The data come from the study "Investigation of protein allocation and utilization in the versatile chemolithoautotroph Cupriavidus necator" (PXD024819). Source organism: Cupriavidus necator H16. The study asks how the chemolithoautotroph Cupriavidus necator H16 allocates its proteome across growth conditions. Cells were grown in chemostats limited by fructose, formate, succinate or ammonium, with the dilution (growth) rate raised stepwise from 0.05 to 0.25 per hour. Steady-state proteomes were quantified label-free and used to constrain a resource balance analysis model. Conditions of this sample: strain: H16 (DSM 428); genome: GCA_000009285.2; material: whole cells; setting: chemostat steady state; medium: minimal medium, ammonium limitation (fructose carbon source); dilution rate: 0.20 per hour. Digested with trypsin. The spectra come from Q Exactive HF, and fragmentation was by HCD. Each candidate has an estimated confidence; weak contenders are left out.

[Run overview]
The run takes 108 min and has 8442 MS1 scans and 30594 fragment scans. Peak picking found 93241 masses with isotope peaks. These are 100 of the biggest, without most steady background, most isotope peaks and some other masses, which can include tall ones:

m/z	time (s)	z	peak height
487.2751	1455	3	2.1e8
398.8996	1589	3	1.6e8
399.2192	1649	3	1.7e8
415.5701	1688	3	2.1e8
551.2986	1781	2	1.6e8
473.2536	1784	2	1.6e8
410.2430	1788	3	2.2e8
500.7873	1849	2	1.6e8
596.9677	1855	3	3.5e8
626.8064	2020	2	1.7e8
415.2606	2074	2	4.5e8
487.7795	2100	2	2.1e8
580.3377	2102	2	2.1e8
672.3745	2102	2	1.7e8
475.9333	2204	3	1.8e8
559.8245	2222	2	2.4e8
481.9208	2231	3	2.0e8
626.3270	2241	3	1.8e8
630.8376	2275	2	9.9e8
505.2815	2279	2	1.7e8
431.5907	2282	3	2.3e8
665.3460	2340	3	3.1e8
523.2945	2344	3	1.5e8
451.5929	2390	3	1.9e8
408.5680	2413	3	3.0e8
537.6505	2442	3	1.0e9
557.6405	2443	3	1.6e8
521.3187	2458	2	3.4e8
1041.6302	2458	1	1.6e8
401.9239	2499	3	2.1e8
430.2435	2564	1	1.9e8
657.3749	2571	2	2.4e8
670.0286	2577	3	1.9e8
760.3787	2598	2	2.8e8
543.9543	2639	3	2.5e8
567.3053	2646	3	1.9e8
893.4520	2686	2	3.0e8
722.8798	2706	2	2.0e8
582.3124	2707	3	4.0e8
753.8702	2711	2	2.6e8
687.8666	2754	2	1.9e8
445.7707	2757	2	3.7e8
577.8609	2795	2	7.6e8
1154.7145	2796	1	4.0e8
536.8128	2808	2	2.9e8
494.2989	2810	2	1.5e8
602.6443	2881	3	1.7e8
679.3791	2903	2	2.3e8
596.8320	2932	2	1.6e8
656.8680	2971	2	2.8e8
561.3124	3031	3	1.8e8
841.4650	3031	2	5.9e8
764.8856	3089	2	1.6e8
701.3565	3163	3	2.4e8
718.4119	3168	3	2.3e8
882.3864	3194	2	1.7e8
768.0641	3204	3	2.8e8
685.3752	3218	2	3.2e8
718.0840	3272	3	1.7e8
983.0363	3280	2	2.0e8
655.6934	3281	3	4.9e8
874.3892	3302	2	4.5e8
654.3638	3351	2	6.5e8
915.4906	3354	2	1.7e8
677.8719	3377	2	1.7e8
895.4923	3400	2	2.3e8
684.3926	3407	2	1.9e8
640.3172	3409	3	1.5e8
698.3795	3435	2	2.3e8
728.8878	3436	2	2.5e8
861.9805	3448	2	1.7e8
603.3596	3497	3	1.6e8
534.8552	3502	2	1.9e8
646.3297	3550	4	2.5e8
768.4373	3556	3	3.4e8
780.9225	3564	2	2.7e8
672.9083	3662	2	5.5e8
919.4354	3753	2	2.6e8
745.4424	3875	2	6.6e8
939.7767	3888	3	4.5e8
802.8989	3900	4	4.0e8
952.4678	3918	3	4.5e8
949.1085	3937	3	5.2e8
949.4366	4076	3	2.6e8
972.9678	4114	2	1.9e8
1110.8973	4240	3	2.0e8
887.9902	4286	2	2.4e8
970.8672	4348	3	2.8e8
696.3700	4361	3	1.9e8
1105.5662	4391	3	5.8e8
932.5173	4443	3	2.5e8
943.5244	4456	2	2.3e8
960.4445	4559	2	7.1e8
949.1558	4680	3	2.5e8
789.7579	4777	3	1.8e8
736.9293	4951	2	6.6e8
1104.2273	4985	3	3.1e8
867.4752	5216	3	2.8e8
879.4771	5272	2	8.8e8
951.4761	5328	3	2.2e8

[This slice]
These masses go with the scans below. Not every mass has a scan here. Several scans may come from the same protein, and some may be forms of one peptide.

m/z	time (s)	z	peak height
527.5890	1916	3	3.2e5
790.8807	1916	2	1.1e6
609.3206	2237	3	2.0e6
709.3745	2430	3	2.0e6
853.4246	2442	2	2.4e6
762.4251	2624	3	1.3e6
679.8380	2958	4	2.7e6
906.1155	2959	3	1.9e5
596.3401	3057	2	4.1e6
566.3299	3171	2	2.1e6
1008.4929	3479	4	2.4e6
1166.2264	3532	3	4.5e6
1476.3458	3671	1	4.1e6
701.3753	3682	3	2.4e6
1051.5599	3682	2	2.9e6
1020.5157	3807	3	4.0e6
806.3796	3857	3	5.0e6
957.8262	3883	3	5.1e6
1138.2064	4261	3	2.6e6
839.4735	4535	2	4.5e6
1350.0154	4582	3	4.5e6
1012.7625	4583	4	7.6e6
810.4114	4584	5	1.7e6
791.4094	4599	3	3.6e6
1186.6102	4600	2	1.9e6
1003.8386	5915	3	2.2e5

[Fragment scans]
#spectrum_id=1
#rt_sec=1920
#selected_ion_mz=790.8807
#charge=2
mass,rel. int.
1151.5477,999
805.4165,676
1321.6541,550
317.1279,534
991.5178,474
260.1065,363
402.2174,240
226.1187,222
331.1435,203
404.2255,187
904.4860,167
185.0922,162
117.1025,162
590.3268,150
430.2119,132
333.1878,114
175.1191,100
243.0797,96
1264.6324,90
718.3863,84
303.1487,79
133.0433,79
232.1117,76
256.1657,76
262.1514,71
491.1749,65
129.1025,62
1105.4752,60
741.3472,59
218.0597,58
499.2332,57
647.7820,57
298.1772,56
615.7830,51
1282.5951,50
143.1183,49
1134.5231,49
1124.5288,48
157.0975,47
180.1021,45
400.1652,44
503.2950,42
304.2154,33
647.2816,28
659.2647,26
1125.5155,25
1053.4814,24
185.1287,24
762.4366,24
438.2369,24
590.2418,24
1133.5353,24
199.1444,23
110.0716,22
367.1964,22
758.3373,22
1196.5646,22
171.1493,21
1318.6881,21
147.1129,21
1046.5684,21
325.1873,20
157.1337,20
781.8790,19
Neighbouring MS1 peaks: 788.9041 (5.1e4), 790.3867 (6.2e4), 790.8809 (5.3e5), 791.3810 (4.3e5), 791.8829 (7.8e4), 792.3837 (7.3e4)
Leading candidate: VC[+57.0215]GIC[+57.0215]SVSQSVAASR 0.99
Protein: HupV protein (hoxC, Q79IP6)
Fragment matches: y(1) (175.1191); y(2) (262.1514); y(3) (333.1878); y(4) (404.2255); y(5) (503.2950); y(6) (590.3268); y(7) (718.3863); y(8) (805.4165); y(9) (904.4860); y(10) (991.5178); y(11) (1151.5477); y(12) (1264.6324); y(13) (1321.6541); y(14)^2 (741.3472); b(2) (260.1065); b(3) (317.1279); b(4) (430.2119); b(5) (590.2418); y(11)-H2O (1133.5353); y(11)-NH3 (1134.5231); b(6)-H2O (659.2647); b(7)-H2O (758.3373); a(2) (232.1117); a(4) (402.2174); p-H2O^2 (781.8790); internal C[+57.0215]G (218.0597); internal C[+57.0215]GI (331.1435); internal C[+57.0215]GIC[+57.0215] (491.1749); immonium C(cam) (133.0433)

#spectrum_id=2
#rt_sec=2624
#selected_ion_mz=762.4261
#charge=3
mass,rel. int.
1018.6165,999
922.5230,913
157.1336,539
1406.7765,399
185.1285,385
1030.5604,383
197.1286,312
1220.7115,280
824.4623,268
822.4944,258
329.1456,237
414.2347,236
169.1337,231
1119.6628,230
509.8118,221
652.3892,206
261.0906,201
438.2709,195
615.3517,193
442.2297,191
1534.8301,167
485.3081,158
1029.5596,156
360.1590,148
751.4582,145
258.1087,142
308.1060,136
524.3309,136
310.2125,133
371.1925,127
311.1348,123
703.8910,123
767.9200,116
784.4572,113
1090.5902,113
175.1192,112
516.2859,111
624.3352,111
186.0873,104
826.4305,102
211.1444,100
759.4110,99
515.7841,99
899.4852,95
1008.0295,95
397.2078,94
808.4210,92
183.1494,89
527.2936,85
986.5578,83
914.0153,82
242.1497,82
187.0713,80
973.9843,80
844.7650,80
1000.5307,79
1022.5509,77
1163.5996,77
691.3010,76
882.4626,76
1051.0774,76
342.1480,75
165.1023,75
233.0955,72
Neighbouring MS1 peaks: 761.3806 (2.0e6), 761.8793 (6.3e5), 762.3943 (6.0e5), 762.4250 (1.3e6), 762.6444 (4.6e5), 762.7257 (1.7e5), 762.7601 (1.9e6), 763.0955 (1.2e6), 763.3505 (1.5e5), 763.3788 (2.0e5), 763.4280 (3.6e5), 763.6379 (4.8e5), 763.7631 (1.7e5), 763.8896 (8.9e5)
Leading candidate: ALEGAPVLQGETTPVAVQHIVR 0.99
Protein: HupV protein (hoxC, Q79IP6)
Fragment matches: y(1) (175.1192); y(4) (524.3309); y(5) (652.3892); y(6) (751.4582); y(7) (822.4944); y(9) (1018.6165); y(9)^2 (509.8118); y(10) (1119.6628); y(11) (1220.7115); y(13) (1406.7765); y(13)^2 (703.8910); y(14)^2 (767.9200); y(15)^2 (824.4623); y(17)^2 (922.5230); y(19)^2 (986.5578); y(20)^2 (1051.0774); b(2) (185.1285); b(4) (371.1925); b(5) (442.2297); y(14)-NH3^2 (759.4110); y(17)-NH3^2 (914.0153); a(2) (157.1336); a(5) (414.2347); internal PV-CO (169.1337); internal QG (186.0873); internal EG (187.0713); internal PV (197.1286); internal LQ (242.1497); internal EGA (258.1087); internal PVL (310.2125); internal PVLQ (438.2709); internal PVLQGE (624.3352)

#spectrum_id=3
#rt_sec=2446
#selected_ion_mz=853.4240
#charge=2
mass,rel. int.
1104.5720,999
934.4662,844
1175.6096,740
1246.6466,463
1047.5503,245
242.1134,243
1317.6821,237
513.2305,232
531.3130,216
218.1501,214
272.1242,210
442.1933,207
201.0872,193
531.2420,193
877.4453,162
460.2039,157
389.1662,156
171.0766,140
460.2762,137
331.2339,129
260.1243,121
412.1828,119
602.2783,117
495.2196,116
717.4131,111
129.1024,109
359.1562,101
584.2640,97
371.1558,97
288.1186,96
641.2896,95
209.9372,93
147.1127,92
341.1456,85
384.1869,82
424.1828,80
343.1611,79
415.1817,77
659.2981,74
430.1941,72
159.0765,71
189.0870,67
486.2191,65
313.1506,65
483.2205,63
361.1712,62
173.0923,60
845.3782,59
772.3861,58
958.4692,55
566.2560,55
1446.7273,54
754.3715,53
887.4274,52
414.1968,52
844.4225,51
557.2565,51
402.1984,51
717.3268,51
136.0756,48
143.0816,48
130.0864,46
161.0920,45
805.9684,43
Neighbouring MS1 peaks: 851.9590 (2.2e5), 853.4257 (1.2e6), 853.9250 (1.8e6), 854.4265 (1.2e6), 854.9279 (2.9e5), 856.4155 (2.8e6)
Leading candidate: TSAEAAAGLGC[+57.0215]SVAEIAK 0.99
Protein: Uncharacterized conserved protein containing prolyl-tRNA synthetase domain (H16_A0187, Q0KF82)
Fragment matches: y(1) (147.1127); y(2) (218.1501); y(3) (331.2339); y(4) (460.2762); y(5) (531.3130); y(7) (717.4131); y(8) (877.4453); y(9) (934.4662); y(10) (1047.5503); y(11) (1104.5720); y(12) (1175.6096); y(13) (1246.6466); y(14) (1317.6821); y(15) (1446.7273); b(2) (189.0870); b(3) (260.1243); b(4) (389.1662); b(5) (460.2039); b(6) (531.2420); b(7) (602.2783); b(8) (659.2981); b(9) (772.3861); y(1)-H2O (129.1024); y(1)-NH3 (130.0864); b(2)-H2O (171.0766); b(3)-H2O (242.1134); b(4)-H2O (371.1558); b(5)-H2O (442.1933); b(6)-H2O (513.2305); b(7)-H2O (584.2640); b(8)-H2O (641.2896); b(9)-H2O (754.3715); a(2) (161.0920); a(4) (361.1712); p-H2O^2 (844.4225); internal AA (143.0816); internal SA (159.0765); internal AE-CO (173.0923); internal AE (201.0872); internal AEA (272.1242); internal SAE (288.1186); internal AEAA (343.1611); internal SAEA (359.1562)

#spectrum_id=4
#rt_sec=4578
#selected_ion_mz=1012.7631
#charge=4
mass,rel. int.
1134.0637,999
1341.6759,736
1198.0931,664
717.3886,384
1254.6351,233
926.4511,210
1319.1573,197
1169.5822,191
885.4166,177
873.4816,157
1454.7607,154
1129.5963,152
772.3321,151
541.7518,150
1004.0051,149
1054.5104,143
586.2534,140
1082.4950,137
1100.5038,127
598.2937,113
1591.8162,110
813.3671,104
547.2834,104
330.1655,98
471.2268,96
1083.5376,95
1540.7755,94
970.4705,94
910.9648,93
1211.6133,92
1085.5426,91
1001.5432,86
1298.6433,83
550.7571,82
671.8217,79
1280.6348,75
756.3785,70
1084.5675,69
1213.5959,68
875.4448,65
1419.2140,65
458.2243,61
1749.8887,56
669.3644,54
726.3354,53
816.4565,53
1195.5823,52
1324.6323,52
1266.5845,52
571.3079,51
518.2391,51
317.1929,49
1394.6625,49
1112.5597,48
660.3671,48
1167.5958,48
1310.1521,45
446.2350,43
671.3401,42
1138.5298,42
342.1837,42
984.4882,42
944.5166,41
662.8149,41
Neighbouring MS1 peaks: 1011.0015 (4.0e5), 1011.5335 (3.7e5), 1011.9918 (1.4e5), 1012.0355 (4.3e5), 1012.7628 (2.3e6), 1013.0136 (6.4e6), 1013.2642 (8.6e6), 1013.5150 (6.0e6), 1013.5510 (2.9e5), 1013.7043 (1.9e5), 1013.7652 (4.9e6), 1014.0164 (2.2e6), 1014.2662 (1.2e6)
Leading candidate: VVPLMEDWLQSLEIGAPYWASAHLPDQGAGVGLTEAAR 0.99
Protein: HupV protein (hoxC, Q79IP6)
Fragment matches: y(3) (317.1929); y(4) (446.2350); y(5) (547.2834); y(6) (660.3671); y(7) (717.3886); y(8) (816.4565); y(9) (873.4816); y(10) (944.5166); y(11) (1001.5432); y(12) (1129.5963); y(14) (1341.6759); y(14)^2 (671.3401); y(15) (1454.7607); y(16) (1591.8162); y(18) (1749.8887); y(18)^2 (875.4448); y(19)^2 (910.9648); y(20)^2 (1004.0051); y(21)^2 (1085.5426); y(22)^2 (1134.0637); y(22)^3 (756.3785); y(23)^2 (1169.5822); y(24)^2 (1198.0931); y(25)^2 (1254.6351); y(26)^2 (1319.1573); y(28)^2 (1419.2140); b(6) (669.3644); b(8) (970.4705); b(10) (1211.6133); b(11) (1298.6433); b(13) (1540.7755); y(12)-NH3 (1112.5597); y(26)-H2O^2 (1310.1521); b(11)-H2O (1280.6348); internal SLE (330.1655); internal PLM (342.1837); internal QSLE (458.2243); internal PLME (471.2268); internal APYW (518.2391); internal PLMED (586.2534); internal PLMEDW (772.3321)

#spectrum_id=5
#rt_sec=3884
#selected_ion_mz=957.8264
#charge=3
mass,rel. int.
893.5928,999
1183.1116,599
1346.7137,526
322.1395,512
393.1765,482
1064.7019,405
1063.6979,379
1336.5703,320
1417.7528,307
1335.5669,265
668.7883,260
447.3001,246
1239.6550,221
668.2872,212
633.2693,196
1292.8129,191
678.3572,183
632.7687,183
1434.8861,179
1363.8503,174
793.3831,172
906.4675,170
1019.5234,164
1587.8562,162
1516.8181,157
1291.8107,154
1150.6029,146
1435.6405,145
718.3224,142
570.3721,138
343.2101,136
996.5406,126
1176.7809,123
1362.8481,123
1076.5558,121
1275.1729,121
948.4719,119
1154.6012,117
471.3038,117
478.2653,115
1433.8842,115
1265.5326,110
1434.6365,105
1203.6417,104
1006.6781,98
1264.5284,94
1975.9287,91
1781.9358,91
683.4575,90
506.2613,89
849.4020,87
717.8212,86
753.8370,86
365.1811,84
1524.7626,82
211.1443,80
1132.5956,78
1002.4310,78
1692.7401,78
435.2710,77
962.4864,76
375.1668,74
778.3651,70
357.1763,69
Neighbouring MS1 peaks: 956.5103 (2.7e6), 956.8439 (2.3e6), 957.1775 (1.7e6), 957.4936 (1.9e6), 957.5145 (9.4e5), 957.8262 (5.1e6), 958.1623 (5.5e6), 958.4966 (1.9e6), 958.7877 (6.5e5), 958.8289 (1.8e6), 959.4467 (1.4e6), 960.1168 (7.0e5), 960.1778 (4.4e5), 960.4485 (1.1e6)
Leading candidate: TGYAIGGVC[+57.0215]PIGHAVAPVMLLDQDLFR with an M+1 precursor 0.99
Protein: Uncharacterized conserved protein containing prolyl-tRNA synthetase domain (H16_A0187, Q0KF82)
Fragment matches: y(3) (435.2710); y(5) (678.3572); y(6) (793.3831); y(7) (906.4675); y(9) (1150.6029); y(11) (1346.7137); y(12) (1417.7528); y(13) (1516.8181); y(14) (1587.8562); y(16) (1781.9358); y(18)^2 (996.5406); y(19)^2 (1076.5558); y(21)^2 (1154.6012); y(22)^2 (1183.1116); y(23)^2 (1239.6550); b(3) (322.1395); b(4) (393.1765); b(5) (506.2613); b(16) (1524.7626); b(4)-H2O (375.1668); a(4) (365.1811); a(5) (478.2653); internal LDQ (357.1763)

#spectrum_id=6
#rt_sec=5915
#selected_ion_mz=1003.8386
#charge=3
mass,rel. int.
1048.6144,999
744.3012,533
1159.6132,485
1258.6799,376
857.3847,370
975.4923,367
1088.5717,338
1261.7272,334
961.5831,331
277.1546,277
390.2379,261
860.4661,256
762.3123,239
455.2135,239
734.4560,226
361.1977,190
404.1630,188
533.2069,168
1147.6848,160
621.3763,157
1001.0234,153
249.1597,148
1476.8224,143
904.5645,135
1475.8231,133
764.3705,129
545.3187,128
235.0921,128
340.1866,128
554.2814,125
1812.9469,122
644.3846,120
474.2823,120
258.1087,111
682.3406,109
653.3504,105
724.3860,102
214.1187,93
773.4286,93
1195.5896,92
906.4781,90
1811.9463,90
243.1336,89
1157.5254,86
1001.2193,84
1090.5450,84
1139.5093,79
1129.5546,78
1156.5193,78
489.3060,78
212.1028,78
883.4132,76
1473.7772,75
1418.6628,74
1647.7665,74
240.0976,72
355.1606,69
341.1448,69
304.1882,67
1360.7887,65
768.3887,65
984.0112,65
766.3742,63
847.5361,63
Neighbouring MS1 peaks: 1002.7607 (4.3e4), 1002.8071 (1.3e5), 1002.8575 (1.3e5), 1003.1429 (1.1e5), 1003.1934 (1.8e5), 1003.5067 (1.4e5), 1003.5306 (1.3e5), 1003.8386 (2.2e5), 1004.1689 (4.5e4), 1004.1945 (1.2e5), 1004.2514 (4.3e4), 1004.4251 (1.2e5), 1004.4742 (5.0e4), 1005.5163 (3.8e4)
Leading candidate: C[+57.0215]FLEQTLYAAPLEDVVALDSEVALWR with an M+1 precursor 0.80; alternatively C[+57.0215]FLEQ[+0.9840]TLYAAPLEDVVALDSEVALWR 0.10
The 1 Da shift has two readings: isotope or deamidation.
Protein: HupV protein (hoxC, Q79IP6)
Fragment matches, taking the likeliest candidate: y(2) (361.1977); y(3) (474.2823); y(4) (545.3187); y(5) (644.3846); y(6) (773.4286); y(7) (860.4661); y(8) (975.4923); y(9) (1088.5717); y(10) (1159.6132); y(11) (1258.6799); y(16) (1811.9463); y(16)^2 (906.4781); b(6)-NH3 (762.3123); internal PLE (340.1866); internal PLED (455.2135); internal PLEDV (554.2814); internal PLEDVV (653.3504); y(16) 13C (1812.9469)

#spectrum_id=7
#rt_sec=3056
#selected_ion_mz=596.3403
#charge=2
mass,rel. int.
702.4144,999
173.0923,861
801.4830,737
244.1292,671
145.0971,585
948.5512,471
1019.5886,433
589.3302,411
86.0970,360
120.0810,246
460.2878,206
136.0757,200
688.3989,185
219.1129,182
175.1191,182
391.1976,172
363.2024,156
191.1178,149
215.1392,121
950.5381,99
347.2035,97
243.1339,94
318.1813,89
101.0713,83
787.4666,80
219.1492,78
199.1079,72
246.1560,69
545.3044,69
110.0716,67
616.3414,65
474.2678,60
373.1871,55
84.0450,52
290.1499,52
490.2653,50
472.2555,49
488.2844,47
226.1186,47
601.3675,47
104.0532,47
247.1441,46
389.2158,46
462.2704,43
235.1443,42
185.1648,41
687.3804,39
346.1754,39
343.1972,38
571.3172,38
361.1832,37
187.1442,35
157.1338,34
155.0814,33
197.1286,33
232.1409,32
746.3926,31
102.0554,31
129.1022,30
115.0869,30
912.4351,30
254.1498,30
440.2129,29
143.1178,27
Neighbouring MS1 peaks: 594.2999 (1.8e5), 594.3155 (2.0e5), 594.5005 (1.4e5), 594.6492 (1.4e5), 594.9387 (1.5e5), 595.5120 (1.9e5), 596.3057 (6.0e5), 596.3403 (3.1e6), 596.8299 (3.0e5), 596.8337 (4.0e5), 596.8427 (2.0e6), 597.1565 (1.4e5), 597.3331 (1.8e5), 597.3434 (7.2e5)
Leading candidate: TAAFVLELTAR 0.99
Protein: ABC transporter ATP-binding protein (H16_A1397, Q0KBT8)
Fragment matches: y(1) (175.1191); y(2) (246.1560); y(3) (347.2035); y(4) (460.2878); y(5) (589.3302); y(6) (702.4144); y(7) (801.4830); y(8) (948.5512); y(9) (1019.5886); b(2) (173.0923); b(3) (244.1292); b(4) (391.1976); b(5) (490.2653); y(5)-H2O (571.3172); y(6)-NH3^2 (343.1972); b(2)-H2O (155.0814); b(3)-H2O (226.1186); b(4)-H2O (373.1871); b(5)-H2O (472.2555); a(2) (145.0971); a(4) (363.2024); a(5) (462.2704); internal LT-CO (187.1442); internal AF-CO (191.1178); internal LT-H2O (197.1286); internal LT (215.1392); internal AF (219.1129); internal FV-CO (219.1492); internal FV (247.1441); internal AAF (290.1499); internal AFV (318.1813); immonium E-H2O (84.0450); immonium L/I (86.0970); immonium E (102.0554); immonium F (120.0810)
Likely co-fragmented peptide: ELYVSLVVDR (2+, m/z 596.83): b(2) (243.1339); y(3) (389.2158); y(4) (488.2844); y(5) (601.3675); y(6) (688.3989); y(7) (787.4666)

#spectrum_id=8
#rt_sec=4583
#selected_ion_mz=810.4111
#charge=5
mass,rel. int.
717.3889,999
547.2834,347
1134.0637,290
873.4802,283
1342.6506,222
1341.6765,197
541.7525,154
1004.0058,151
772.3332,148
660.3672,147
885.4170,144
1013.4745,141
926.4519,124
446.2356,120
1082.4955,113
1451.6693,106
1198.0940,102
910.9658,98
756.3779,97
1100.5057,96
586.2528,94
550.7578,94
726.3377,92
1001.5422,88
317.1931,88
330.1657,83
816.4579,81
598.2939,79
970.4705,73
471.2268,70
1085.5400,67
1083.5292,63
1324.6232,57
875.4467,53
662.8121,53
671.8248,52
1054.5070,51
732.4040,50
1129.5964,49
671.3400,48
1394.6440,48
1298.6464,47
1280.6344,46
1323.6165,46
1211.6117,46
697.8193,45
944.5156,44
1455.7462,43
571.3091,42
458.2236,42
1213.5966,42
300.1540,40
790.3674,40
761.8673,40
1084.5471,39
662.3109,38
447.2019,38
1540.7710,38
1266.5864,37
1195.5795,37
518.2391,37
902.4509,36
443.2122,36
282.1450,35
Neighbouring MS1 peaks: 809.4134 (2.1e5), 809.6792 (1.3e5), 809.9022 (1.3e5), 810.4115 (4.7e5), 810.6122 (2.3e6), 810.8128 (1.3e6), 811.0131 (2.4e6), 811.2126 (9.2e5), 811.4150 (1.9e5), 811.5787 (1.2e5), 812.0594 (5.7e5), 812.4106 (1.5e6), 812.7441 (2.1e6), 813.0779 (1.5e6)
The same neutral mass as scan 4, at another charge and at about the same time. The peaks in common include scan 4's y(14)^2, y(18)^2, y(19)^2, y(20)^2, y(21)^2, y(22)^2, y(22)^3 and y(24)^2.
Leading candidate: VVPLMEDWLQSLEIGAPYWASAHLPDQGAGVGLTEAAR 0.99
Protein: HupV protein (hoxC, Q79IP6)
Fragment matches: y(3) (317.1931); y(4) (446.2356); y(5) (547.2834); y(6) (660.3672); y(7) (717.3889); y(8) (816.4579); y(9) (873.4802); y(10) (944.5156); y(11) (1001.5422); y(12) (1129.5964); y(14) (1341.6765); y(14)^2 (671.3400); y(18)^2 (875.4467); y(19)^2 (910.9658); y(20)^2 (1004.0058); y(21)^2 (1085.5400); y(22)^2 (1134.0637); y(22)^3 (756.3779); y(24)^2 (1198.0940); b(8) (970.4705); b(10) (1211.6117); b(11) (1298.6464); b(13) (1540.7710); y(19)-NH3^2 (902.4509); b(11)-H2O (1280.6344); internal EIG-H2O (282.1450); internal EIG (300.1540); internal SLE (330.1657); internal PYW (447.2019); internal QSLE (458.2236); internal PLME (471.2268); internal APYW (518.2391); internal PLMED (586.2528); internal PLMEDW (772.3332)

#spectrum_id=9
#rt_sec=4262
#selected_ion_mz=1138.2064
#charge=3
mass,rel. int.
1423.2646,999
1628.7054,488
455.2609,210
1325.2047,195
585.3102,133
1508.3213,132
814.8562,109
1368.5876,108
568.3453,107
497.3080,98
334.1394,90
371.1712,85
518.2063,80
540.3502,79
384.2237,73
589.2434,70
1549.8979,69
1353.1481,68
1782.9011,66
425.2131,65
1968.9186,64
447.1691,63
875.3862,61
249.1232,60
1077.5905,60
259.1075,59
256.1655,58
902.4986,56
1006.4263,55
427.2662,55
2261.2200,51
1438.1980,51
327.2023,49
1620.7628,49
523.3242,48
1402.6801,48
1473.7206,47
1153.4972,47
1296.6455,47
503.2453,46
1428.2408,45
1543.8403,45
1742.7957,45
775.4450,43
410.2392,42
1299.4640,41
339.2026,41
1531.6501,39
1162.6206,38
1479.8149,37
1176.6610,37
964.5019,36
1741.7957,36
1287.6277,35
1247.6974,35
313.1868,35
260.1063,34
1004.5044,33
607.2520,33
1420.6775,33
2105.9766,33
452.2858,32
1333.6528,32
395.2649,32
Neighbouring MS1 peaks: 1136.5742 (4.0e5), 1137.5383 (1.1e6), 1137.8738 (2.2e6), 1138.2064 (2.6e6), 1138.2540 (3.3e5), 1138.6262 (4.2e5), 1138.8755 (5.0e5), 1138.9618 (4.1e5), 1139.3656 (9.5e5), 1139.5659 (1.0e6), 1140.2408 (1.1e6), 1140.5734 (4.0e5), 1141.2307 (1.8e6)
Leading candidate: no peptide assigned

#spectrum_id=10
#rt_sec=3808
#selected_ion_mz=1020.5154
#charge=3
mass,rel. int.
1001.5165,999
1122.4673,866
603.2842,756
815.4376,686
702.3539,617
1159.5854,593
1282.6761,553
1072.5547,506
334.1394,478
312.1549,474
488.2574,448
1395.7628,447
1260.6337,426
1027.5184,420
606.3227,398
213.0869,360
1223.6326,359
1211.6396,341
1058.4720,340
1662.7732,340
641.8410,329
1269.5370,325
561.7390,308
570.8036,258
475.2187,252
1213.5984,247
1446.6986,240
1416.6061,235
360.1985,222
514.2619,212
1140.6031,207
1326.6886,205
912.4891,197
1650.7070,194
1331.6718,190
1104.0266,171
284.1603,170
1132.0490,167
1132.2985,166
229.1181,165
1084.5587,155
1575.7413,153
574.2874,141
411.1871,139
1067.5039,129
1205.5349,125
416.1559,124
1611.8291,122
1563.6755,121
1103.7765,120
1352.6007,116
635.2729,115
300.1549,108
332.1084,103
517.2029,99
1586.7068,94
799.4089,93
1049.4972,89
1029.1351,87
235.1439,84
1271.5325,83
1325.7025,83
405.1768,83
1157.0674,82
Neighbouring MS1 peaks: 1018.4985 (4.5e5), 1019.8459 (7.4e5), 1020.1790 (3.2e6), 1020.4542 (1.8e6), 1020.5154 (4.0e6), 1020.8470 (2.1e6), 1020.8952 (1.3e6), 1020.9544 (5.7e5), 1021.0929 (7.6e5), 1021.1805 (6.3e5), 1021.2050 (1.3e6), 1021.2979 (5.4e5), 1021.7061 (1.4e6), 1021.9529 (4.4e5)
Leading candidate: SAQGRLDALDLAAISEDATSAWLVDQGGAR with an M+2 precursor 0.99
Protein: HupV protein (hoxC, Q79IP6)
Fragment matches: y(4) (360.1985); y(5) (488.2574); y(6) (603.2842); y(7) (702.3539); y(8) (815.4376); y(9) (1001.5165); y(10) (1072.5547); y(11) (1159.5854); y(12) (1260.6337); y(13) (1331.6718); y(14) (1446.6986); y(15) (1575.7413); y(16) (1662.7732); b(8) (799.4089); b(9) (912.4891); b(10) (1027.5184); b(10)^2 (514.2619); b(11) (1140.6031); b(11)^2 (570.8036); b(12) (1211.6396); b(12)^2 (606.3227); b(13) (1282.6761); b(13)^2 (641.8410); b(14) (1395.7628); b(16) (1611.8291); y(23)-NH3^2 (1157.0674); internal LD (229.1181); internal LDA (300.1549); internal SED (332.1084)

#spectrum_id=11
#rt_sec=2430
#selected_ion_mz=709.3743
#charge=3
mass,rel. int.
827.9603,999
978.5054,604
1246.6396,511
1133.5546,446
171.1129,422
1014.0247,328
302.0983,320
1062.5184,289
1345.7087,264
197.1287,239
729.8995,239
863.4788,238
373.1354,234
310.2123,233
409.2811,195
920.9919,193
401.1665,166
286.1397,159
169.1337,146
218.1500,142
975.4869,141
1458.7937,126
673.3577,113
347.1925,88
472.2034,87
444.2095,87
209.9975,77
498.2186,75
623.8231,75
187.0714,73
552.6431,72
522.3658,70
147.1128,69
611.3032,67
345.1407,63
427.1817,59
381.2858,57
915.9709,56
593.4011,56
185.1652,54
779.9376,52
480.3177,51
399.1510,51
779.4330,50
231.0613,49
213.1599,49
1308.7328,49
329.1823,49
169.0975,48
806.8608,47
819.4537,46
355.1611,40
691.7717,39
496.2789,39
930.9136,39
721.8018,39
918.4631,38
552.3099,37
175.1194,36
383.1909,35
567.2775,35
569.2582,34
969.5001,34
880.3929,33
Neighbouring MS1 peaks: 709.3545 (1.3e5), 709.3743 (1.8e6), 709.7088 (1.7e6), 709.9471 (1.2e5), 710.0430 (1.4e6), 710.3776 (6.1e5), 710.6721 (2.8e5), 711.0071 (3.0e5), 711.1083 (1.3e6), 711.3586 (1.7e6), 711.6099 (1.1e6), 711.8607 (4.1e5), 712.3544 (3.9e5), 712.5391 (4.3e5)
Leading candidate: VADDAPVLVIASGSNRVDEAK 0.99
Protein: Uncharacterized conserved protein containing prolyl-tRNA synthetase domain (H16_A0187, Q0KF82)
Fragment matches: y(1) (147.1128); y(2) (218.1500); y(3) (347.1925); y(8) (918.4631); y(9) (975.4869); y(10) (1062.5184); y(11) (1133.5546); y(11)^2 (567.2775); y(12) (1246.6396); y(12)^2 (623.8231); y(13) (1345.7087); y(13)^2 (673.3577); y(14) (1458.7937); y(14)^2 (729.8995); y(15)^2 (779.4330); y(16)^2 (827.9603); y(17)^2 (863.4788); y(18)^2 (920.9919); y(19)^2 (978.5054); y(20)^2 (1014.0247); b(2) (171.1129); b(3) (286.1397); b(4) (401.1665); b(5) (472.2034); b(6) (569.2582); y(3)-H2O (329.1823); y(4)-H2O (444.2095); y(16)-NH3^2 (819.4537); y(19)-H2O^2 (969.5001); internal AP (169.0975); internal PV-CO (169.1337); internal VL-CO (185.1652); internal AD (187.0714); internal PV (197.1287); internal VL (213.1599); internal DD (231.0613); internal ADD (302.0983); internal PVL (310.2123); internal ADDA (373.1354); internal DAPV (383.1909); internal DDAP (399.1510); internal PVLV (409.2811); internal PVLVI (522.3658); internal PVLVIA (593.4011); y(15)^2 13C (779.9376)

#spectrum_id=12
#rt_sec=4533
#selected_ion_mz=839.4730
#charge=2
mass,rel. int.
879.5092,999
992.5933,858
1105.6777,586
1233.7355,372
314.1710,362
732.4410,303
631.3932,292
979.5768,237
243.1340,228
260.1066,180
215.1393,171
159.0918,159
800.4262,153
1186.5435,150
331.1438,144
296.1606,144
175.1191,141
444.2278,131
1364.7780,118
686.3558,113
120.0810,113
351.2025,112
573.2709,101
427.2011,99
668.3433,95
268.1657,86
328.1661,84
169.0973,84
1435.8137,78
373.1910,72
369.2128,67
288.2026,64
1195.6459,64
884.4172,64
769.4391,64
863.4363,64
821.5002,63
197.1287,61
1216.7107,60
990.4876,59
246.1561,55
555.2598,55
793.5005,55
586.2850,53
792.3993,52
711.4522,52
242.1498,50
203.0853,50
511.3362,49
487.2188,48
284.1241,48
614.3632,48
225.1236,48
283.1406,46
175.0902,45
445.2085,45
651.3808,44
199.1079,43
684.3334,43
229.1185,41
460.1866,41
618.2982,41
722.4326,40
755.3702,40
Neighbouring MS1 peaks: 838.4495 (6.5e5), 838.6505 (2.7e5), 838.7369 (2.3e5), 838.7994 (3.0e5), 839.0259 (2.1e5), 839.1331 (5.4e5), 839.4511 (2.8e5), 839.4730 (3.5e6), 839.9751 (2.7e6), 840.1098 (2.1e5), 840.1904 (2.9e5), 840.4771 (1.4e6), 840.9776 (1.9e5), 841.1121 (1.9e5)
Leading candidate: AELSERAQALLLHAR 0.50; alternatively anything else 0.50
Protein: EAL domain-containing protein (DDK22_26440, A0A367PC80), if the peptide is right
Fragment matches: y(1) (175.1191); y(2) (246.1561); y(7) (793.5005); y(9) (992.5933); y(12) (1364.7780); b(3) (314.1710); b(3)-H2O (296.1606); b(6)-H2O (668.3433)

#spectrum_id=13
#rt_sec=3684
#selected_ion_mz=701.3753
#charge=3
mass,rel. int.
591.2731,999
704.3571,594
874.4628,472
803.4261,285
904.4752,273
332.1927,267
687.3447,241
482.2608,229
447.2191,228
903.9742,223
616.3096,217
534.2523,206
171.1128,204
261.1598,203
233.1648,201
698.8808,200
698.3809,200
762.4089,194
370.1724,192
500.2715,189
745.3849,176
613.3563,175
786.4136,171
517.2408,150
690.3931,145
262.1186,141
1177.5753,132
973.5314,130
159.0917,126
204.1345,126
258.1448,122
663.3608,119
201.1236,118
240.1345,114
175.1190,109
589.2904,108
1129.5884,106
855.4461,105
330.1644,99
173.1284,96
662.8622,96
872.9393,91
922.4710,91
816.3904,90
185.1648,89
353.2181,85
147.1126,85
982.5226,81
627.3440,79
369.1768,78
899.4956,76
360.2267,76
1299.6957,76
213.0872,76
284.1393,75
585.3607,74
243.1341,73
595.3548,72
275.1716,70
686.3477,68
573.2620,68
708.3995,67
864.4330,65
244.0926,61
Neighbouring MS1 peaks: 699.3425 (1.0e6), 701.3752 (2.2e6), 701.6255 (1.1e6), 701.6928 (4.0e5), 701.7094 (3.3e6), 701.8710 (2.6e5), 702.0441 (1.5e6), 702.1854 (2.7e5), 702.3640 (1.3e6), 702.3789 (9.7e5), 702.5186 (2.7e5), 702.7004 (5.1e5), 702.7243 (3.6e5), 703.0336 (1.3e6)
Leading candidate: GLSLEIPSGQFVAVIGSN[+0.9840]GAGK 0.99
Protein: ABC transporter ATP-binding protein (H16_A1397, Q0KBT8)
Fragment matches: y(1) (147.1126); y(2) (204.1345); y(3) (275.1716); y(4) (332.1927); y(5) (447.2191); y(6) (534.2523); y(7) (591.2731); y(8) (704.3571); y(9) (803.4261); y(10) (874.4628); y(11) (973.5314); y(16)^2 (745.3849); b(2) (171.1128); b(3) (258.1448); b(5) (500.2715); b(6) (613.3563); b(10) (982.5226); b(11) (1129.5884); b(13) (1299.6957); y(7)-H2O (573.2620); y(8)-H2O (686.3477); b(3)-H2O (240.1345); b(4)-H2O (353.2181); b(5)-H2O (482.2608); a(6) (585.3607); internal LS-CO (173.1284); internal LS (201.1236); internal LE (243.1341); internal N[+0.9840]GA (244.0926); internal SLE (330.1644); internal PSGQ (370.1724); internal PSGQF (517.2408); internal PSGQFV (616.3096)

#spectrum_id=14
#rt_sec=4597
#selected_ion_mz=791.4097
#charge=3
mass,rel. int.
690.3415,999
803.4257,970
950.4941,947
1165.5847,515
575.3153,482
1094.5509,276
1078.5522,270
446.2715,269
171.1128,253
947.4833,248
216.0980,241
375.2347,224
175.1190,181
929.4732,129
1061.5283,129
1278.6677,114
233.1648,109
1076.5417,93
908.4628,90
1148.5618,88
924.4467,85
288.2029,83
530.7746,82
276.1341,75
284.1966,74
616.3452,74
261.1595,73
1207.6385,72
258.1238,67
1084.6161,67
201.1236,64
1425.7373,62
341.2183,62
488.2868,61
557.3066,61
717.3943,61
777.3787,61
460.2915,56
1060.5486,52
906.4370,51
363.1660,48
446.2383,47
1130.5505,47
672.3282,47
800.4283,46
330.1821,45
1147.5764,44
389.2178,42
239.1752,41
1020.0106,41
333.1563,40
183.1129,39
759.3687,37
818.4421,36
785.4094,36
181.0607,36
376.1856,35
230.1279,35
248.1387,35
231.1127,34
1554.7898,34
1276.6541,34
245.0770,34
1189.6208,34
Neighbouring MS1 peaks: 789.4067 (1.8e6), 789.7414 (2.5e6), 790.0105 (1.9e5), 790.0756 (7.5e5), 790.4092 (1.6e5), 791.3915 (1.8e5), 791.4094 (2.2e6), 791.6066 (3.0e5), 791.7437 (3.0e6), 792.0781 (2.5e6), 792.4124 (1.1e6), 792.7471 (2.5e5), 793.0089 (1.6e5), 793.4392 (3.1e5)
Leading candidate: AVLGFQTTEFLSQFLDEASLR 0.99
Protein: IclR family transcriptional regulator (H16_A2154, Q0K9S0)
Fragment matches: y(1) (175.1190); y(2) (288.2029); y(3) (375.2347); y(4) (446.2715); y(5) (575.3153); y(6) (690.3415); y(7) (803.4257); y(8) (950.4941); y(9) (1078.5522); y(10) (1165.5847); y(11) (1278.6677); y(12) (1425.7373); y(13) (1554.7898); b(2) (171.1128); b(3) (284.1966); b(4) (341.2183); b(5) (488.2868); b(6) (616.3452); b(7) (717.3943); b(8) (818.4421); b(9) (947.4833); b(10) (1094.5509); b(11) (1207.6385); y(5)-H2O (557.3066); y(6)-H2O (672.3282); y(9)-H2O (1060.5486); y(9)-NH3 (1061.5283); y(9)-H2O^2 (530.7746); y(10)-H2O (1147.5764); y(10)-NH3 (1148.5618); b(8)-H2O (800.4283); b(9)-H2O (929.4732); b(10)-H2O (1076.5417); b(11)-H2O (1189.6208); b(12)-H2O (1276.6541); a(5) (460.2915); p-H2O^3 (785.4094); internal LS-H2O (183.1129); internal LS (201.1236); internal SQ (216.0980); internal FL-CO (233.1648); internal DE (245.0770); internal FQ-CO (248.1387); internal FL (261.1595); internal FQ (276.1341); internal GFQ (333.1563); internal SQF (363.1660); internal FLD (376.1856); internal QFL (389.2178); internal LGFQ (446.2383)

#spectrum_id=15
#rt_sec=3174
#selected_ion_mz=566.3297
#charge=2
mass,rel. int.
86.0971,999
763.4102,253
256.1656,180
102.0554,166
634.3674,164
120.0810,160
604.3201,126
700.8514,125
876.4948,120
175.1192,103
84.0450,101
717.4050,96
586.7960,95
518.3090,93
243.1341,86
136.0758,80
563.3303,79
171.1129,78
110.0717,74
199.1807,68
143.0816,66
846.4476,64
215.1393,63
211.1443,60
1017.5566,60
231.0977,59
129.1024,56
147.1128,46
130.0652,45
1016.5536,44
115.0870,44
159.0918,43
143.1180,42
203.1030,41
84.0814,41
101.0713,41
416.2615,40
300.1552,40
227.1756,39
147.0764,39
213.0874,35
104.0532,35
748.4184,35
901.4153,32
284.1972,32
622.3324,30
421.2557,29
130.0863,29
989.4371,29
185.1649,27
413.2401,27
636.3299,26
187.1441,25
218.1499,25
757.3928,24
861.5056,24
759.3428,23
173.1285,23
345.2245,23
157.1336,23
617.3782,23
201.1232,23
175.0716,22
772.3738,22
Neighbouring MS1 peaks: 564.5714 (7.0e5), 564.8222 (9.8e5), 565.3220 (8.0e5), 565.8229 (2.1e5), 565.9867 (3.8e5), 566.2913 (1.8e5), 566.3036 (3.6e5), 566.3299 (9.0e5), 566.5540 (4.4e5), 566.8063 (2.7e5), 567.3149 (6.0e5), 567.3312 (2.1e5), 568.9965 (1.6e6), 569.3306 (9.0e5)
Leading candidate: AALLEAFAAVR 0.99
Protein: IclR family transcriptional regulator (H16_A2154, Q0K9S0)
Fragment matches: y(1) (175.1192); y(3) (345.2245); y(4) (416.2615); y(5) (563.3303); y(6) (634.3674); y(7) (763.4102); y(8) (876.4948); b(2) (143.0816); b(3) (256.1656); a(2) (115.0870); internal AV-CO (143.1180); internal AV (171.1129); internal LL-CO (199.1807); internal LE-CO (215.1393); internal LL (227.1756); internal LE (243.1341); immonium E-H2O (84.0450); immonium L/I (86.0971); immonium E (102.0554); immonium F (120.0810)

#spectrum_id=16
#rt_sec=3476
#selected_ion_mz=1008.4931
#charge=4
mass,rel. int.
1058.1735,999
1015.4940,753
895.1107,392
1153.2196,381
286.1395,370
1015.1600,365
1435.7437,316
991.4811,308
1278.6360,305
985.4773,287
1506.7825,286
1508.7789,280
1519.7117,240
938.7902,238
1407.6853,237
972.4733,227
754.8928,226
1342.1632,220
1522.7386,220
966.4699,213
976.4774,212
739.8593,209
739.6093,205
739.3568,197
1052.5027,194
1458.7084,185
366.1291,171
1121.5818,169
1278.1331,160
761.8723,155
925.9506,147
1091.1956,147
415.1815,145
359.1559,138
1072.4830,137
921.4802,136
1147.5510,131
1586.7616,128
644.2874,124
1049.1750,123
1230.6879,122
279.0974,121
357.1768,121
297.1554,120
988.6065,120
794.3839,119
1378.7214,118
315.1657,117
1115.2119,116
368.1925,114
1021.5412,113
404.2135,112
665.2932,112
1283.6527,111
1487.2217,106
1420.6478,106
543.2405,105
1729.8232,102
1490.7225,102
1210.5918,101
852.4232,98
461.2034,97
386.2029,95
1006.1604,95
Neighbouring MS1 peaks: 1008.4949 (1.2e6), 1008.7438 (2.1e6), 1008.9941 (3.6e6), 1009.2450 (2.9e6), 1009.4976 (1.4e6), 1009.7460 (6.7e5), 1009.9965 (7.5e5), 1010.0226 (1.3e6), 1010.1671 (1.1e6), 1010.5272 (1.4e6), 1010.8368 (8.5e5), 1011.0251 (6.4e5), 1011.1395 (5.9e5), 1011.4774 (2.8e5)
Leading candidate: YDSLWAAAGHPHAVFNLTPHQLQQMTGAEVADVAAGSVA 0.90
Protein: Uncharacterized conserved protein containing prolyl-tRNA synthetase domain (H16_A0187, Q0KF82)
Fragment matches: y(5) (404.2135); b(2) (279.0974); b(3) (366.1291); b(5) (665.2932); b(10) (1072.4830); b(17)^2 (925.9506); b(18)^2 (976.4774); b(23)^2 (1278.1331); b(23)^3 (852.4232); b(24)^2 (1342.1632); b(24)^3 (895.1107); b(25)^2 (1407.6853); b(25)^3 (938.7902); b(26)^3 (972.4733); b(27)^3 (991.4811); b(28)^3 (1015.1600); b(29)^2 (1586.7616); b(29)^3 (1058.1735); b(30)^3 (1091.1956); b(32)^3 (1153.2196); y(4)-H2O (315.1657); y(5)-H2O (386.2029); b(4)-H2O (461.2034); internal VAD (286.1395); internal GAEV (357.1768); internal TGAE (359.1559); internal EVAD (415.1815); b(28)^3 13C (1015.4940); b(23)^2 13C (1278.6360)

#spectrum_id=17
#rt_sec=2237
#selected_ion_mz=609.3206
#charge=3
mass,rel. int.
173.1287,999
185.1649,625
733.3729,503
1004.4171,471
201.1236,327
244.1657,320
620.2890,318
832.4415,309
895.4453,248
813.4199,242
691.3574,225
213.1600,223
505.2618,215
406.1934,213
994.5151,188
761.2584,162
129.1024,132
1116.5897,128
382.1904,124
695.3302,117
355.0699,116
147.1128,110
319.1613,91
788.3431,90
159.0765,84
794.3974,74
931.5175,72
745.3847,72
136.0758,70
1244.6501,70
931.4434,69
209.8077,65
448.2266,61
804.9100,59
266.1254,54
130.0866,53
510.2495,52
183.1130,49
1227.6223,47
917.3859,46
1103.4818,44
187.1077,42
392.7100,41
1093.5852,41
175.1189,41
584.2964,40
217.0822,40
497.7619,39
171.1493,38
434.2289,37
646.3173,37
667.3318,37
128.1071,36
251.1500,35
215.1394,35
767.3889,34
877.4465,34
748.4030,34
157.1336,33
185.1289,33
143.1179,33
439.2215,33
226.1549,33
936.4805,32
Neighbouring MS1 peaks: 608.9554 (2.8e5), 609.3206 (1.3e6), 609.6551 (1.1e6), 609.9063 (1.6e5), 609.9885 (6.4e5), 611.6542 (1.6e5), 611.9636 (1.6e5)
Leading candidate: TVMLHQGQVVLDVSGDK 0.99
Protein: ABC transporter ATP-binding protein (H16_A1397, Q0KBT8)
Fragment matches: y(1) (147.1128); y(3) (319.1613); y(4) (406.1934); y(5) (505.2618); y(6) (620.2890); y(7) (733.3729); y(8) (832.4415); y(9) (931.5175); y(11) (1116.5897); y(12) (1244.6501); y(13)^2 (691.3574); y(15)^2 (813.4199); b(2) (201.1236); b(7) (767.3889); b(8) (895.4453); b(8)^2 (448.2266); b(9) (994.5151); b(9)^2 (497.7619); b(10) (1093.5852); y(1)-H2O (129.1024); y(1)-NH3 (130.0866); y(12)-NH3 (1227.6223); y(15)-NH3^2 (804.9100); b(2)-H2O (183.1130); b(8)-H2O^2 (439.2215); a(2) (173.1287); internal VL-CO (185.1649); internal VS (187.1077); internal VL (213.1600); internal LH (251.1500); internal HQ (266.1254); internal MLH (382.1904); internal MLHQ (510.2495)

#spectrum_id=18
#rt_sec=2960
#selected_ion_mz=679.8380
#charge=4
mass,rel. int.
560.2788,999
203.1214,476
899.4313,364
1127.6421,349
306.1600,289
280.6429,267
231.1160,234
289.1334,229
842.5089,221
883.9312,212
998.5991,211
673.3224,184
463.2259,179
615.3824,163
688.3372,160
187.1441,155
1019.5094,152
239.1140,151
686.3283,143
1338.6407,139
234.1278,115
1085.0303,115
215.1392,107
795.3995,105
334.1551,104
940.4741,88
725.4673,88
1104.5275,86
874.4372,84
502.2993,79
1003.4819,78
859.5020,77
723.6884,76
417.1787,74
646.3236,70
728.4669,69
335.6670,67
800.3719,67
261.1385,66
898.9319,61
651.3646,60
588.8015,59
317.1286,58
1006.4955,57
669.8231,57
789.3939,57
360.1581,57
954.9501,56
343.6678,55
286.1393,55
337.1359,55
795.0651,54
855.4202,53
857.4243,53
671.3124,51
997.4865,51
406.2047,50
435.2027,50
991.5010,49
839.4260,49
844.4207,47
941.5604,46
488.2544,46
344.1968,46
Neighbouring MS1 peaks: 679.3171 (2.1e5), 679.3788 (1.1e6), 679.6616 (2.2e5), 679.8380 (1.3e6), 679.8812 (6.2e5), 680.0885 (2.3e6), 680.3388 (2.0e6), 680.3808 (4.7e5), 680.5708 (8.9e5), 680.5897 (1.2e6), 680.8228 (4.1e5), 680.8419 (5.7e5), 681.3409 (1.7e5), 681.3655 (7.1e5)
Leading candidate: WFTLMGTLGGKWPHTESVQPGGSSR 0.99
Protein: HupV protein (hoxC, Q79IP6)
Fragment matches: y(4) (406.2047); y(5) (463.2259); y(6) (560.2788); y(6)^2 (280.6429); y(7) (688.3372); y(9) (874.4372); y(10) (1003.4819); y(11) (1104.5275); y(13) (1338.6407); y(13)^2 (669.8231); y(16)^2 (855.4202); y(17)^2 (883.9312); y(18)^2 (940.4741); y(20)^2 (1019.5094); y(21)^2 (1085.0303); y(21)^3 (723.6884); y(23)^3 (795.0651); b(2) (334.1551); b(3) (435.2027); b(15)^2 (857.4243); y(7)-NH3 (671.3124); y(7)-H2O^2 (335.6670); b(18)-NH3^2 (1006.4955); a(2) (306.1600); internal TL-CO (187.1441); internal TL (215.1392); internal HT (239.1140); y(23)^3 13C (795.3995)

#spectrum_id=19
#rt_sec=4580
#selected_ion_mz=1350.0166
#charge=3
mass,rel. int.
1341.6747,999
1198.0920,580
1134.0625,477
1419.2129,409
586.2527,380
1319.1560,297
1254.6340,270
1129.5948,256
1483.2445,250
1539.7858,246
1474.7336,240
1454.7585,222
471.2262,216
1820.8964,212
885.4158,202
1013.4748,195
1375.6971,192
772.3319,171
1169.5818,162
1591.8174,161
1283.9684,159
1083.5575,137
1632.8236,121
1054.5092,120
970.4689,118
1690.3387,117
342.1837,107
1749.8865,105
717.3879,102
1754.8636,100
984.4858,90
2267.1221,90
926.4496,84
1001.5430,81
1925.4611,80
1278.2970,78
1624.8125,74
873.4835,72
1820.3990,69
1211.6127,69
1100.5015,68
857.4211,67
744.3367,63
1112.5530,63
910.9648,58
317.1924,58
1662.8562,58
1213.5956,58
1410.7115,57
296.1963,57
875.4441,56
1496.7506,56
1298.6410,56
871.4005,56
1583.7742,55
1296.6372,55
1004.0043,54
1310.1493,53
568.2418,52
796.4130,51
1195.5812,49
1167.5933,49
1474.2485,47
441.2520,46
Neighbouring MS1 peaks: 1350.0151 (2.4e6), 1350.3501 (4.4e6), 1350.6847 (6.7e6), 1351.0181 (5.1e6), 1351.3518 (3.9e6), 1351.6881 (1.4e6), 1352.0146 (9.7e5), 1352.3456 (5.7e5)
The same neutral mass as scan 4, in a different charge state and at about the same time. Recurring here: scan 4's y(19)^2, y(20)^2, y(22)^2, y(23)^2, y(24)^2, y(25)^2, y(26)^2 and y(28)^2.
Leading candidate: VVPLMEDWLQSLEIGAPYWASAHLPDQGAGVGLTEAAR 0.99
Protein: HupV protein (hoxC, Q79IP6)
Fragment matches: y(3) (317.1924); y(7) (717.3879); y(9) (873.4835); y(11) (1001.5430); y(12) (1129.5948); y(14) (1341.6747); y(15) (1454.7585); y(16) (1591.8174); y(16)^2 (796.4130); y(17) (1662.8562); y(18) (1749.8865); y(18)^2 (875.4441); y(19)^2 (910.9648); y(20)^2 (1004.0043); y(22) (2267.1221); y(22)^2 (1134.0625); y(23)^2 (1169.5818); y(24)^2 (1198.0920); y(25)^2 (1254.6340); y(26)^2 (1319.1560); y(27)^2 (1375.6971); y(28)^2 (1419.2129); y(29)^2 (1483.2445); y(30)^2 (1539.7858); y(31)^2 (1632.8236); y(32)^2 (1690.3387); y(33)^2 (1754.8636); y(36)^2 (1925.4611); y(36)^3 (1283.9684); b(3) (296.1963); b(8) (970.4689); b(9) (1083.5575); b(10) (1211.6127); b(11) (1298.6410); y(26)-H2O^2 (1310.1493); y(28)-NH3^2 (1410.7115); y(29)-H2O^2 (1474.2485); y(29)-NH3^2 (1474.7336); internal PLM (342.1837); internal VPLM (441.2520); internal PLME (471.2262); internal PLMED (586.2527); internal PLMEDW (772.3319)

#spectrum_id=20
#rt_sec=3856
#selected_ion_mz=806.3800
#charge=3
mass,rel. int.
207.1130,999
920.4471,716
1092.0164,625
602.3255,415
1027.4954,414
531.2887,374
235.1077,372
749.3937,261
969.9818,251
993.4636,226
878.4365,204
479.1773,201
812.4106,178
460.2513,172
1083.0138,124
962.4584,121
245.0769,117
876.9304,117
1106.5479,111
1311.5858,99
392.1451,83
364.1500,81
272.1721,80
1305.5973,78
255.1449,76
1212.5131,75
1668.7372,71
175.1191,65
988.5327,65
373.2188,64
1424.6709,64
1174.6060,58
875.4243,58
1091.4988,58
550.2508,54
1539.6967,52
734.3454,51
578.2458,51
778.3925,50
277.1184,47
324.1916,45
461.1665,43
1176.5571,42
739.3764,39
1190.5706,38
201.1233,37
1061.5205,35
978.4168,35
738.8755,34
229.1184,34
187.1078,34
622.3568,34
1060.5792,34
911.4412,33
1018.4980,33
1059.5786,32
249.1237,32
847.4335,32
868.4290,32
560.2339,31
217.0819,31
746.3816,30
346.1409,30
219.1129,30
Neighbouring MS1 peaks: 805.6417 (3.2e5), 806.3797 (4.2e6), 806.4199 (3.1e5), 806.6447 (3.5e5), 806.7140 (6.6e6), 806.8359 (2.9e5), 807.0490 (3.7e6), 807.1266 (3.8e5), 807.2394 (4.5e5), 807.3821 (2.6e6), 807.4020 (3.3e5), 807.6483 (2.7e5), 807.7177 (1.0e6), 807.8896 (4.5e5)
Leading candidate: SFEDVSEFRDVLDEFAASTPR 0.99
Protein: Transcriptional repressor NrdR (nrdR, Q0K7V9)
Fragment matches: y(1) (175.1191); y(2) (272.1721); y(3) (373.2188); y(4) (460.2513); y(5) (531.2887); y(6) (602.3255); y(7) (749.3937); y(8) (878.4365); y(9) (993.4636); y(10) (1106.5479); y(13)^2 (738.8755); y(14)^2 (812.4106); y(15)^2 (876.9304); y(16)^2 (920.4471); y(17)^2 (969.9818); y(18)^2 (1027.4954); y(19)^2 (1092.0164); b(2) (235.1077); b(3) (364.1500); b(4) (479.1773); b(5) (578.2458); b(10) (1212.5131); b(11) (1311.5858); b(12) (1424.6709); b(13) (1539.6967); b(14) (1668.7372); y(2)-NH3 (255.1449); y(16)-H2O^2 (911.4412); y(18)-H2O^2 (1018.4980); y(19)-H2O^2 (1083.0138); b(3)-H2O (346.1409); b(4)-H2O (461.1665); b(5)-H2O (560.2339); a(2) (207.1130); a(5) (550.2508); internal VS (187.1078); internal LD-CO (201.1233); internal SE (217.0819); internal FA (219.1129); internal LD (229.1184); internal ED (245.0769); internal FE-CO (249.1237); internal FE (277.1184); internal FED (392.1451); y(13)^2 13C (739.3764)

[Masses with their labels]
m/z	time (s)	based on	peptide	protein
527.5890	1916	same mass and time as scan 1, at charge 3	VC[+57.0215]GIC[+57.0215]SVSQSVAASR	hoxC
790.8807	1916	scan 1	VC[+57.0215]GIC[+57.0215]SVSQSVAASR	hoxC
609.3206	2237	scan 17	TVMLHQGQVVLDVSGDK	ABC transporter ATP-binding protein (Q0KBT8)
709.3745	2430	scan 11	VADDAPVLVIASGSNRVDEAK	Uncharacterized conserved protein containing prolyl-tRNA synthetase domain (Q0KF82)
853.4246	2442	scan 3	TSAEAAAGLGC[+57.0215]SVAEIAK	Uncharacterized conserved protein containing prolyl-tRNA synthetase domain (Q0KF82)
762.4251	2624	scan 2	ALEGAPVLQGETTPVAVQHIVR	hoxC
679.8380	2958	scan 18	WFTLMGTLGGKWPHTESVQPGGSSR	hoxC
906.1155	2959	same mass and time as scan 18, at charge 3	WFTLMGTLGGKWPHTESVQPGGSSR	hoxC
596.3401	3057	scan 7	TAAFVLELTAR	ABC transporter ATP-binding protein (Q0KBT8)
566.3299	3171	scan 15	AALLEAFAAVR	IclR family transcriptional regulator (Q0K9S0)
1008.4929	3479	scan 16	YDSLWAAAGHPHAVFNLTPHQLQQMTGAEVADVAAGSVA	Uncharacterized conserved protein containing prolyl-tRNA synthetase domain (Q0KF82)
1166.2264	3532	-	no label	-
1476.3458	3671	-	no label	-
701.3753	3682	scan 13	GLSLEIPSGQFVAVIGSN[+0.9840]GAGK	ABC transporter ATP-binding protein (Q0KBT8)
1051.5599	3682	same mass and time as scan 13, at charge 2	GLSLEIPSGQFVAVIGSN[+0.9840]GAGK	ABC transporter ATP-binding protein (Q0KBT8)
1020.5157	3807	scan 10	SAQGRLDALDLAAISEDATSAWLVDQGGAR with an M+2 precursor	hoxC
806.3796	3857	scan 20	SFEDVSEFRDVLDEFAASTPR	nrdR
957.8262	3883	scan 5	TGYAIGGVC[+57.0215]PIGHAVAPVMLLDQDLFR with an M+1 precursor	Uncharacterized conserved protein containing prolyl-tRNA synthetase domain (Q0KF82)
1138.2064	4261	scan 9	no label	-
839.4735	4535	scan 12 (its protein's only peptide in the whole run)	AELSERAQALLLHAR (only a guess)	EAL domain-containing protein (A0A367PC80), if the peptide is right (rests on one peptide)
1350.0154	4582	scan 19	VVPLMEDWLQSLEIGAPYWASAHLPDQGAGVGLTEAAR	hoxC
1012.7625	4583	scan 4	VVPLMEDWLQSLEIGAPYWASAHLPDQGAGVGLTEAAR	hoxC
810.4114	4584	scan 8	VVPLMEDWLQSLEIGAPYWASAHLPDQGAGVGLTEAAR	hoxC
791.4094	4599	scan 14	AVLGFQTTEFLSQFLDEASLR	IclR family transcriptional regulator (Q0K9S0)
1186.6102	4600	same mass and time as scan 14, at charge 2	AVLGFQTTEFLSQFLDEASLR	IclR family transcriptional regulator (Q0K9S0)
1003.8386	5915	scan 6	C[+57.0215]FLEQTLYAAPLEDVVALDSEVALWR with an M+1 precursor (uncertain)	hoxC

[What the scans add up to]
- Scans 1, 2, 4, 6, 8, 10, 18 and 19: 6 peptides of HupV protein (hoxC, Q79IP6). These scans cover residues 59-73, 151-175, 194-219, 274-303, 374-411 and 453-474 of its 485 residues.
- Scans 3, 5, 11 and 16: 4 peptides of Uncharacterized conserved protein containing prolyl-tRNA synthetase domain (H16_A0187, Q0KF82). These scans cover residues 37-54, 61-81 and 101-166 of its 166 residues.
- Scans 7, 13 and 17: 3 peptides of ABC transporter ATP-binding protein (H16_A1397, Q0KBT8). These scans cover residues 24-45, 183-193 and 219-235 of its 264 residues.
- Scans 14 and 15: 2 peptides of IclR family transcriptional regulator (H16_A2154, Q0K9S0). These scans cover residues 146-166 and 177-187 of its 274 residues.